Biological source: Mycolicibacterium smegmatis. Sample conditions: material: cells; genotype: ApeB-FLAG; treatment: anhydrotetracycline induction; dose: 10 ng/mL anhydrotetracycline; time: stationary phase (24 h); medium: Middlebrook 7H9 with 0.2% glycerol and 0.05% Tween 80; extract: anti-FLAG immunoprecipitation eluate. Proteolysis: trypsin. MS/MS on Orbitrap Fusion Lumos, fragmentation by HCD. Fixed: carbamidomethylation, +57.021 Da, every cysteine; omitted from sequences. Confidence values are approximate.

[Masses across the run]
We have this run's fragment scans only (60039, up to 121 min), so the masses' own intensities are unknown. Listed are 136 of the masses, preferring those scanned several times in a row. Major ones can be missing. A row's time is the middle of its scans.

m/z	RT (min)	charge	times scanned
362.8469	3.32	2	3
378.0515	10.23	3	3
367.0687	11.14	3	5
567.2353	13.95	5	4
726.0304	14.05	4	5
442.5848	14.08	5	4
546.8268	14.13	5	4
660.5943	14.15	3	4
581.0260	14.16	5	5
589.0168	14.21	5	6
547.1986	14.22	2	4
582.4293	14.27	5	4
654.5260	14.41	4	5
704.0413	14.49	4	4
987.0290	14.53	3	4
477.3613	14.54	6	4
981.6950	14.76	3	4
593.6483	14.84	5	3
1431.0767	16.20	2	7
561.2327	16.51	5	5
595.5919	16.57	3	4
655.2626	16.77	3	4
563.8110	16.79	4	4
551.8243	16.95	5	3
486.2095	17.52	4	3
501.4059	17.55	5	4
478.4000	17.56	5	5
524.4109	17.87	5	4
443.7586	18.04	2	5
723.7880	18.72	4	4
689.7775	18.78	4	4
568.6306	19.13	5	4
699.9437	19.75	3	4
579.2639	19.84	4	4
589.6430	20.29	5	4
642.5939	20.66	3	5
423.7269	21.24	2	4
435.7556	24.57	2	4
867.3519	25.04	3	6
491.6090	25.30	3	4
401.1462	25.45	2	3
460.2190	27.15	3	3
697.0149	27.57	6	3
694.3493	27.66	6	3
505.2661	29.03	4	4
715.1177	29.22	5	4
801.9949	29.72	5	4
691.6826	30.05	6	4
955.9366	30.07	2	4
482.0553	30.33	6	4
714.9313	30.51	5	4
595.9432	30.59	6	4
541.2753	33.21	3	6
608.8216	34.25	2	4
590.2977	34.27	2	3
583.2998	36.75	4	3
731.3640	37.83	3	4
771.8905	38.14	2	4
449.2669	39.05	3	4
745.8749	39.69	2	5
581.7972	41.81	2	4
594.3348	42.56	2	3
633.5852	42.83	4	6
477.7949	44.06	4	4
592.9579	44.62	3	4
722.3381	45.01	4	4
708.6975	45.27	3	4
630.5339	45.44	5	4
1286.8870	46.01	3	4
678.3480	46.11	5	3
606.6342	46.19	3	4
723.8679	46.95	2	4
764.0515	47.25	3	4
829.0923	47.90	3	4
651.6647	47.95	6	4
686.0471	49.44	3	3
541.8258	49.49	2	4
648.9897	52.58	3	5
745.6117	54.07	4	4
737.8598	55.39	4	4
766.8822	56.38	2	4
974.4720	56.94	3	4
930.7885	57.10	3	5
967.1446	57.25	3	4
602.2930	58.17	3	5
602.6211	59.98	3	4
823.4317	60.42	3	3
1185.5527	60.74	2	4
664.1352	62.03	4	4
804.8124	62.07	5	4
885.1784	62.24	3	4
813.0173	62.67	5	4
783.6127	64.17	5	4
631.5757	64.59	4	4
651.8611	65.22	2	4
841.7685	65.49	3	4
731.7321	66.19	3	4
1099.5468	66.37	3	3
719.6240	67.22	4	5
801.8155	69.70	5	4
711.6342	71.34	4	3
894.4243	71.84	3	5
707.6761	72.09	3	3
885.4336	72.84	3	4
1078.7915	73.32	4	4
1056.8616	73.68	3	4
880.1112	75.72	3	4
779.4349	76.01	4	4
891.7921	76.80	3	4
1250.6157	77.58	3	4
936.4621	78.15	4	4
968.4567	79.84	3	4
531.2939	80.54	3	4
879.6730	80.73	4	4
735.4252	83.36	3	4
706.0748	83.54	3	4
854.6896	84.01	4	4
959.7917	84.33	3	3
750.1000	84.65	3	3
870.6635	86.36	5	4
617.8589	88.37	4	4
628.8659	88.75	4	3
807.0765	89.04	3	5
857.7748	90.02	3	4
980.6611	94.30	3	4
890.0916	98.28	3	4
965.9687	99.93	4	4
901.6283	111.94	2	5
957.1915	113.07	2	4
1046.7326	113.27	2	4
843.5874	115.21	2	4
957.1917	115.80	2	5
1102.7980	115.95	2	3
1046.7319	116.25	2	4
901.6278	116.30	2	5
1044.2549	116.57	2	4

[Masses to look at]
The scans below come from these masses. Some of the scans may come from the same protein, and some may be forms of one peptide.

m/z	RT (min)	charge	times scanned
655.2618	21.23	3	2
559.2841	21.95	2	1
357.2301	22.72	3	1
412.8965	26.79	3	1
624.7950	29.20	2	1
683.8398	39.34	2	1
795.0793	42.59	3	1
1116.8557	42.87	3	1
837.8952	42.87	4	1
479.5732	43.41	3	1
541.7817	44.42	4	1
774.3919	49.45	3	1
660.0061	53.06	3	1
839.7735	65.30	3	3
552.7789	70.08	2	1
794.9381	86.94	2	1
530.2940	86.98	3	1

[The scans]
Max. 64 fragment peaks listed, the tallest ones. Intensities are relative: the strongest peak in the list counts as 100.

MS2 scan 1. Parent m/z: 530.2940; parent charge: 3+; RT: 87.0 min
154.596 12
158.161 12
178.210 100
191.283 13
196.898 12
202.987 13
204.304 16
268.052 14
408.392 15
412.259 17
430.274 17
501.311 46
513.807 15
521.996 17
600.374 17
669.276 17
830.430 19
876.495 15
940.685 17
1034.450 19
Best candidate: SAGLFGLLDDVAALAR
Match probability: 90%
Protein: ABC transporter (MSMEG_0562, A0QPY6)
Fragment assignments: 430.274 y4+; 501.311 y5+; 600.374 y6+; 830.430 y8+

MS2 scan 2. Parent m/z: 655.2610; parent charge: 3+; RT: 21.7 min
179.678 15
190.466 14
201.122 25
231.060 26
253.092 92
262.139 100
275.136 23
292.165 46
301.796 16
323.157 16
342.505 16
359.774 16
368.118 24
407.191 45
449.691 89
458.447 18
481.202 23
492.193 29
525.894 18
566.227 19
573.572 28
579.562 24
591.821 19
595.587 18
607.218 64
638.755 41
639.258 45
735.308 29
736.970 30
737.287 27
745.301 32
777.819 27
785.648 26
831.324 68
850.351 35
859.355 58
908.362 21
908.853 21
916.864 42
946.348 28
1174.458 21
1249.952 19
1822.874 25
Best candidate: no peptide assigned

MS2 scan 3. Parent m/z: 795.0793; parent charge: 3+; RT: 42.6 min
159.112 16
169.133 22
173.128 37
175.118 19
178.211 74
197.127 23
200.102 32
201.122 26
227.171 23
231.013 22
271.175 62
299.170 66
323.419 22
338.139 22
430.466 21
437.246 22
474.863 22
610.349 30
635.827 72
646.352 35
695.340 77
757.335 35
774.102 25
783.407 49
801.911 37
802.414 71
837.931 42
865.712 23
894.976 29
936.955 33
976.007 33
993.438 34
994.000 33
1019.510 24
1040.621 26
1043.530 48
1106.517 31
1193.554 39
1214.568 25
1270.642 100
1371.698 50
Best candidate: AAGVVIDDTAVTPQYVHGITAER
Match probability: 90%
Protein: ABC transporter (MSMEG_0562, A0QPY6)
Fragment assignments: 175.118 y1+; 200.102 b3+; 271.175 a4+; 299.170 b4+; 635.827 y11++; 646.352 y6+; 783.407 y7+; 936.955 y17++; 1270.642 y11+; 1371.698 y12+

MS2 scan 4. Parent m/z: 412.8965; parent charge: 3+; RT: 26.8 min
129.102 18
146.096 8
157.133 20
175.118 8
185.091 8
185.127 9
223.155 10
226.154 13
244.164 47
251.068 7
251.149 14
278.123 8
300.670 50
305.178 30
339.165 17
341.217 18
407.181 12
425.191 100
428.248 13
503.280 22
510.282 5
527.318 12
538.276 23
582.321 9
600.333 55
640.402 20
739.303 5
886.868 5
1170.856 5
Best candidate: TWHIVPGTTPK
Match probability: 98%
Protein: Peptidase metallopeptidase domain-containing protein (MSMEG_1936, A0QTR4)
Fragment assignments: 129.102 y1-H2O+; 223.155 int. HI-CO; 226.154 y2-H2O+; 244.164 y2+; 251.149 int. HI; 300.670 y6++; 407.181 b3-H2O+; 425.191 b3+; 428.248 y4-H2O+; 503.280 y5+; 510.282 a4+; 538.276 b4+; 582.321 y6-H2O+; 600.333 y6+

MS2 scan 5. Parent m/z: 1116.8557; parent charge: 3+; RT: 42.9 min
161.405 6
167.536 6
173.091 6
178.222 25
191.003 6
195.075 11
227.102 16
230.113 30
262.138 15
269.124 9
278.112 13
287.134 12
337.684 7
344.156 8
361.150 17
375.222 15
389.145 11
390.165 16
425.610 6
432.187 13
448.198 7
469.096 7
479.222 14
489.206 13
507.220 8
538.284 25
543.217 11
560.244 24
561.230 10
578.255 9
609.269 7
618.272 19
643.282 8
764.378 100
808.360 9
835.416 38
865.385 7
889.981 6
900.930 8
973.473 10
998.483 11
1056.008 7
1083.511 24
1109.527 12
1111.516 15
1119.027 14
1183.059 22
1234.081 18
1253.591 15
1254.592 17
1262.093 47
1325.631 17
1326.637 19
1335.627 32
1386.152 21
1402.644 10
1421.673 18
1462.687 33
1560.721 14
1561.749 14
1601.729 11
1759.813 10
Best candidate: TQGGYATFGTGAAGYGAQQVHAQQYAPEYLDK
Match probability: 99%
Protein: Conserved transmembrane protein (MSMEI_5136, I7FJS4)
Fragment assignments: 173.091 int. AT; 227.102 int. PE; 230.113 b2+; 262.138 y2+; 269.124 b3-H2O+; 278.112 int. GGY; 287.134 b3+; 344.156 b4+; 375.222 y3+; 390.165 int. PEY; 479.222 a5+; 489.206 b5-H2O+; 507.220 b5+; 538.284 y4+; 560.244 b6-H2O+; 561.230 b6-NH3+; 578.255 b6+; 618.272 int. PEYLD; 764.378 y6+; 808.360 b8-H2O+; 835.416 y7+; 865.385 b9-H2O+; 900.930 y15-NH3++; 973.473 y17++; 998.483 y8+; 1083.511 y19++; 1119.027 y20++; 1183.059 y22++; 1253.591 y24-NH3++; 1254.592 y10+; 1262.093 y24++; 1325.631 y11+; 1326.637 y11+ iso1; 1335.627 y25++; 1386.152 y26++; 1421.673 y27++; 1462.687 y12+; 1561.749 y13+; 1601.729 b31++

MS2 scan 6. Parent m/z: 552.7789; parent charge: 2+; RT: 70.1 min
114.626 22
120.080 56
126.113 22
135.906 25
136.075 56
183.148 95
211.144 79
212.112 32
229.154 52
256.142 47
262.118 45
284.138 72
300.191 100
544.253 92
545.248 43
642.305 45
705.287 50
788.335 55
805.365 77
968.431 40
Best candidate: FNPWPYPIA
Match probability: 99%
Protein: Peptidase metallopeptidase domain-containing protein (MSMEG_1936, A0QTR4)
Fragment assignments: 120.080 imm(F); 136.075 imm(Y); 183.148 int. PI-CO; 211.144 int. PI; 256.142 int. PW-CO; 262.118 b2+; 284.138 int. PW; 300.191 y3+; 544.253 int. PWPY; 545.248 b4+; 642.305 b5+; 788.335 b6-NH3+; 805.365 b6+

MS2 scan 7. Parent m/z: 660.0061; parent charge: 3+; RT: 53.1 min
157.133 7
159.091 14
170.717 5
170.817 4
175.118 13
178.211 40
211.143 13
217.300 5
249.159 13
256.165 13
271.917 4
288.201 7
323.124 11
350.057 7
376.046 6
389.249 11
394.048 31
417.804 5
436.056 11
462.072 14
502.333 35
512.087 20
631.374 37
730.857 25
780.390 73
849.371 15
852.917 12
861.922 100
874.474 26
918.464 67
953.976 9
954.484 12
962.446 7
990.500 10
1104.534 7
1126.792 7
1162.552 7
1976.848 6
Best candidate: AALYVERDADGWELTLR
Match probability: 99%
Protein: MaoC-like dehydratase (MSMEI_0364, I7F5F7)
Fragment assignments: 159.091 imm(W); 175.118 y1+; 256.165 b3+; 288.201 y2+; 389.249 y3+; 502.333 y4+; 631.374 y5+; 730.857 y12++; 780.390 y13++; 852.917 y14-H2O++; 861.922 y14++; 874.474 y7+; 918.464 b8+; 953.976 y16++; 954.484 y16++ iso1; 1104.534 b10+

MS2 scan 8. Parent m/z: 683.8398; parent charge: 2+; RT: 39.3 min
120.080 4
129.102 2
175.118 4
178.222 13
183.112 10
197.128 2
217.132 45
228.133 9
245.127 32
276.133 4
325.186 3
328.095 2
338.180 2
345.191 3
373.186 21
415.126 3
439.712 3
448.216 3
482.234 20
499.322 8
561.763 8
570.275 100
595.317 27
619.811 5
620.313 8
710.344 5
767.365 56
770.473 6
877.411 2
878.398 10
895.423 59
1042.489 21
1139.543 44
Best candidate: GAVPFQGDIGSYR
Match probability: 99%
Protein: Peptidase metallopeptidase domain-containing protein (MSMEG_1936, A0QTR4)
Fragment assignments: 120.080 imm(F); 175.118 y1+; 197.128 int. VP; 217.132 int. PF-CO; 228.133 b3+; 245.127 int. PF; 276.133 int. FQ; 325.186 b4+; 338.180 y2+; 373.186 int. PFQ; 448.216 y8++; 482.234 y4+; 561.763 y10-NH3++; 570.275 y10++; 595.317 y5+; 619.811 y11++; 710.344 y6+; 767.365 y7+; 877.411 y8-H2O+; 878.398 y8-NH3+; 895.423 y8+; 1042.489 y9+; 1139.543 y10+

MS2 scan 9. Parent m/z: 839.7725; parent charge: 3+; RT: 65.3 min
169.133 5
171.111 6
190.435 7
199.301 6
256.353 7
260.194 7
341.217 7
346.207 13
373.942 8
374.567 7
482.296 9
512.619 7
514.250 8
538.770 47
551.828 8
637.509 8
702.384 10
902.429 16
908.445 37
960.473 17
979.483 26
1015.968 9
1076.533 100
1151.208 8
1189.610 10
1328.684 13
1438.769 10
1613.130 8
Best candidate: GLTQFDANLPTGILPAGGAFTEAGAK
Match probability: 90%
Protein: Peptidase metallopeptidase domain-containing protein (MSMEG_1936, A0QTR4)
Fragment assignments: 171.111 b2+; 346.207 y4+; 482.296 int. PTGIL; 538.770 y12++; 908.445 y10+; 960.473 b9+; 979.483 y11+; 1076.533 y12+; 1189.610 y13+; 1328.684 b13+

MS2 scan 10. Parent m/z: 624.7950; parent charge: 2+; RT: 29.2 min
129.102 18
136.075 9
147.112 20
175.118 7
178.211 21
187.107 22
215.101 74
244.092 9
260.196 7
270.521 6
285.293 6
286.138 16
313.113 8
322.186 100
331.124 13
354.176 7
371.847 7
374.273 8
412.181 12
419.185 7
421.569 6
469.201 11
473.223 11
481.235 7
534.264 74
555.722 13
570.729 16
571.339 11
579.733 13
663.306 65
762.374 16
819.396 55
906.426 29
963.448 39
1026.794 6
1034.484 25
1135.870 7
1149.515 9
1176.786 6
Best candidate: VDAGSGVEPDFR
Match probability: 99%
Protein: Peptidase metallopeptidase domain-containing protein (MSMEG_1936, A0QTR4)
Fragment assignments: 175.118 y1+; 187.107 a2+; 215.101 b2+; 244.092 int. DAG; 286.138 b3+; 322.186 y2+; 331.124 int. DAGS; 412.181 b5-H2O+; 469.201 b6-H2O+; 473.223 y9-H2O++; 534.264 y4+; 663.306 y5+; 762.374 y6+; 819.396 y7+; 906.426 y8+; 963.448 y9+; 1034.484 y10+; 1149.515 y11+

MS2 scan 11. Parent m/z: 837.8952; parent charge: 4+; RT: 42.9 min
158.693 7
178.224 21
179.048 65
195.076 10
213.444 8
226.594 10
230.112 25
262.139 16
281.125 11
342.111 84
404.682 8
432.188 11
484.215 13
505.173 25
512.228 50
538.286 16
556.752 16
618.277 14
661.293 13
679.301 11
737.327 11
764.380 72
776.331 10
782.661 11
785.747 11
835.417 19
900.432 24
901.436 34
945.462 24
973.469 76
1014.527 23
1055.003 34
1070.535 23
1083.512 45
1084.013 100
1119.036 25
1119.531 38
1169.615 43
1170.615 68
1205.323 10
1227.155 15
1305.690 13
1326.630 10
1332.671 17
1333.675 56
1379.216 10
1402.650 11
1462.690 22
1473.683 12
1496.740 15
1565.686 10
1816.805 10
Same neutral mass as scan 5, in a different charge state and at about the same time. Shared peaks include that scan's y2+, y4+, y6+, y7+, y12+, y17++, y19++ and y20++.
Best candidate: TQGGYATFGTGAAGYGAQQVHAQQYAPEYLDK
Match probability: 90%
Protein: Conserved transmembrane protein (MSMEI_5136, I7FJS4)
Fragment assignments: 230.112 b2+; 262.139 y2+; 538.286 y4+; 618.277 int. PEYLD; 661.293 b7-H2O+; 679.301 b7+; 764.380 y6+; 835.417 y7+; 900.432 y15-H2O++; 973.469 y17++; 1055.003 y18++; 1083.512 y19++; 1084.013 y19++ iso1; 1119.036 y20++; 1119.531 y20++ iso1; 1326.630 y25-H2O++; 1462.690 y12+

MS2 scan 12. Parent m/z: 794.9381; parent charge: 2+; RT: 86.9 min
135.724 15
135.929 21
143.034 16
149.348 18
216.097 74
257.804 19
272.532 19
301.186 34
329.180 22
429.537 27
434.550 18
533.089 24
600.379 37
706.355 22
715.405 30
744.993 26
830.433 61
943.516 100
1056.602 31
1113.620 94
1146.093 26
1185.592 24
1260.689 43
Best candidate: SAGLFGLLDDVAALAR
Match probability: 99%
Protein: ABC transporter (MSMEG_0562, A0QPY6)
Fragment assignments: 216.097 b3+; 301.186 a4+; 329.180 b4+; 600.379 y6+; 715.405 y7+; 830.433 y8+; 943.516 y9+; 1056.602 y10+; 1113.620 y11+; 1260.689 y12+

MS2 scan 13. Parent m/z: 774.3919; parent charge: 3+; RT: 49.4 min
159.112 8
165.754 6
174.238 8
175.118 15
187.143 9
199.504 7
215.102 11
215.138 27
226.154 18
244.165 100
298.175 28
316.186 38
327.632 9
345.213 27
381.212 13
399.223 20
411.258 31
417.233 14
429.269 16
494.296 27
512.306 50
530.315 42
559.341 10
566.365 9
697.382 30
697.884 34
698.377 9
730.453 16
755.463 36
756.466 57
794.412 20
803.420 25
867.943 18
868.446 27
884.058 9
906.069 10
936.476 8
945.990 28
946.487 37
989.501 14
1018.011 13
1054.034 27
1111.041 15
Best candidate: VDAGSGVEPDFRVSLTSPMTVR picked at isotope +1
Match probability: 90%
Protein: Peptidase metallopeptidase domain-containing protein (MSMEG_1936, A0QTR4)
Fragment assignments: 175.118 y1+; 215.102 b2+; 697.382 y12++; 697.884 y12++ iso1; 794.412 y14-H2O++; 803.420 y14++; 867.943 y15++; 868.446 y15++ iso1; 945.990 y17++; 946.487 y17++ iso1; 989.501 y18++; 1018.011 y19++; 1111.041 y21++

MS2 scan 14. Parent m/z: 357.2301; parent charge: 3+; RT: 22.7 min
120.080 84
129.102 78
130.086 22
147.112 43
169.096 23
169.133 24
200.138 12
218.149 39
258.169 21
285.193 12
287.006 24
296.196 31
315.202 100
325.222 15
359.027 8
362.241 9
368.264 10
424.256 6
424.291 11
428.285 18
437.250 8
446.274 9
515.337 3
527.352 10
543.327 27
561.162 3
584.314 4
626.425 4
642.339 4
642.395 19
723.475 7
Best candidate: FAKPVVLPAK
Match probability: 99%
Protein: MaoC-like dehydratase (MSMEI_0364, I7F5F7)
Fragment assignments: 120.080 imm(F); 129.102 y1-H2O+; 130.086 y1-NH3+; 147.112 y1+; 169.096 int. PA; 200.138 y2-H2O+; 218.149 y2+; 296.196 int. PVV; 315.202 y3+; 325.222 int. KPV; 362.241 y7++; 424.291 int. KPVV; 428.285 y4+; 527.352 y5+; 543.327 b5+; 626.425 y6+; 642.395 b6+; 723.475 y7+

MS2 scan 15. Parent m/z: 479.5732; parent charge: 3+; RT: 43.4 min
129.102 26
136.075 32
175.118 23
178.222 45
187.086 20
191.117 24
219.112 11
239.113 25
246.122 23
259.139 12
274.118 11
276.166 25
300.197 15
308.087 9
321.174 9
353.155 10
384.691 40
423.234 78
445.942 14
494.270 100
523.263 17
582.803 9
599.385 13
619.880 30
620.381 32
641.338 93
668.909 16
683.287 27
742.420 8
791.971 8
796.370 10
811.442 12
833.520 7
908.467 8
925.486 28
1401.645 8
Best candidate: SWTHNGLFAFTR
Match probability: 99%
Protein: Peptidase metallopeptidase domain-containing protein (MSMEG_1936, A0QTR4)
Fragment assignments: 175.118 y1+; 191.117 int. FA-CO; 219.112 int. FA; 239.113 int. TH; 246.122 a2+; 259.139 y2-NH3+; 274.118 b2+; 276.166 y2+; 321.174 y5++; 353.155 int. THN; 423.234 y3+; 494.270 y4+; 523.263 y9-NH3++; 641.338 y5+; 683.287 b6+; 796.370 b7+; 811.442 y7+; 908.467 y8-NH3+; 925.486 y8+

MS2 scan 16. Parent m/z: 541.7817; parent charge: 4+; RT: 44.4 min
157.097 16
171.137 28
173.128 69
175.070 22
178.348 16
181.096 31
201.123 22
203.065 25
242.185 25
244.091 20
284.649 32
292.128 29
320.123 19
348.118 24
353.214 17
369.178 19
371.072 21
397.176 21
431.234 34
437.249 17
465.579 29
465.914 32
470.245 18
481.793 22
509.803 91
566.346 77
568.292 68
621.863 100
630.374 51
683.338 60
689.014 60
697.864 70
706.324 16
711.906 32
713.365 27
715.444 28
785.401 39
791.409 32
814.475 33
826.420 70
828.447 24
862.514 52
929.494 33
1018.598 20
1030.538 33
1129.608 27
Best candidate: VGNELAWHQVTTFLHQQR
Match probability: 99%
Protein: MaoC-like dehydratase (MSMEI_0364, I7F5F7)
Fragment assignments: 157.097 b2+; 284.649 y4++; 431.234 y3+; 465.579 y11+++; 465.914 y11+++ iso1; 568.292 y4+; 689.014 y17+++; 697.864 y11++; 826.420 y13++; 828.447 y6+; 929.494 y7+; 1030.538 y8+; 1129.608 y9+

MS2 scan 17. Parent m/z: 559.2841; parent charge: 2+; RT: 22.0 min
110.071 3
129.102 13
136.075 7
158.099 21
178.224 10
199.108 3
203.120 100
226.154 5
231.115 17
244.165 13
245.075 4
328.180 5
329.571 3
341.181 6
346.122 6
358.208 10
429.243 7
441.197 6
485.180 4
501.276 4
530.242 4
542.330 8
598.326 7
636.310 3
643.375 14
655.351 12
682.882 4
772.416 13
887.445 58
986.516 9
Best candidate: MVDETLANPK
Match probability: 99%
Protein: Peptidase metallopeptidase domain-containing protein (MSMEG_1936, A0QTR4)
Fragment assignments: 129.102 y1-H2O+; 203.120 a2+; 226.154 y2-H2O+; 231.115 b2+; 244.165 y2+; 245.075 int. DE; 341.181 y3-NH3+; 346.122 int. DET; 358.208 y3+; 429.243 y4+; 542.330 y5+; 643.375 y6+; 772.416 y7+; 887.445 y8+; 986.516 y9+

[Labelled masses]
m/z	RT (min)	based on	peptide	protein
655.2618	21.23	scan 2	unknown	-
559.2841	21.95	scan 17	MVDETLANPK	Peptidase metallopeptidase domain-containing protein (A0QTR4)
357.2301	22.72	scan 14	FAKPVVLPAK	MaoC-like dehydratase (I7F5F7)
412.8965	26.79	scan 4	TWHIVPGTTPK	Peptidase metallopeptidase domain-containing protein (A0QTR4)
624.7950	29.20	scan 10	VDAGSGVEPDFR	Peptidase metallopeptidase domain-containing protein (A0QTR4)
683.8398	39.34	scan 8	GAVPFQGDIGSYR	Peptidase metallopeptidase domain-containing protein (A0QTR4)
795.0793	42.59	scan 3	AAGVVIDDTAVTPQYVHGITAER	ABC transporter (A0QPY6)
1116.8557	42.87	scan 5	TQGGYATFGTGAAGYGAQQVHAQQYAPEYLDK	Conserved transmembrane protein (I7FJS4)
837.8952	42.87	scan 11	TQGGYATFGTGAAGYGAQQVHAQQYAPEYLDK	Conserved transmembrane protein (I7FJS4)
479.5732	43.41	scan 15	SWTHNGLFAFTR	Peptidase metallopeptidase domain-containing protein (A0QTR4)
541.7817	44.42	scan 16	VGNELAWHQVTTFLHQQR	MaoC-like dehydratase (I7F5F7)
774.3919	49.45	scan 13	VDAGSGVEPDFRVSLTSPMTVR picked at isotope +1	Peptidase metallopeptidase domain-containing protein (A0QTR4)
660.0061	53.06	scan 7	AALYVERDADGWELTLR	MaoC-like dehydratase (I7F5F7)
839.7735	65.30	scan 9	GLTQFDANLPTGILPAGGAFTEAGAK	Peptidase metallopeptidase domain-containing protein (A0QTR4)
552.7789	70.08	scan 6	FNPWPYPIA	Peptidase metallopeptidase domain-containing protein (A0QTR4)
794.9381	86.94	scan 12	SAGLFGLLDDVAALAR	ABC transporter (A0QPY6)
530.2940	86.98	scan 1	SAGLFGLLDDVAALAR	ABC transporter (A0QPY6)

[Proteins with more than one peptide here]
- Scans 1, 3 and 12: 2 peptides of ABC transporter (MSMEG_0562, A0QPY6). These scans cover residues 2-17 and 37-59 of its 328 residues.
- Scans 4, 6, 8, 9, 10, 13, 15 and 17: 8 peptides of Peptidase metallopeptidase domain-containing protein (MSMEG_1936, A0QTR4). These scans cover residues 118-154, 187-230, 265-277 and 336-344 of its 344 residues.
- Scans 7, 14 and 16: 3 peptides of MaoC-like dehydratase (MSMEI_0364, I7F5F7). These scans cover residues 138-155 and 243-269 of its 285 residues.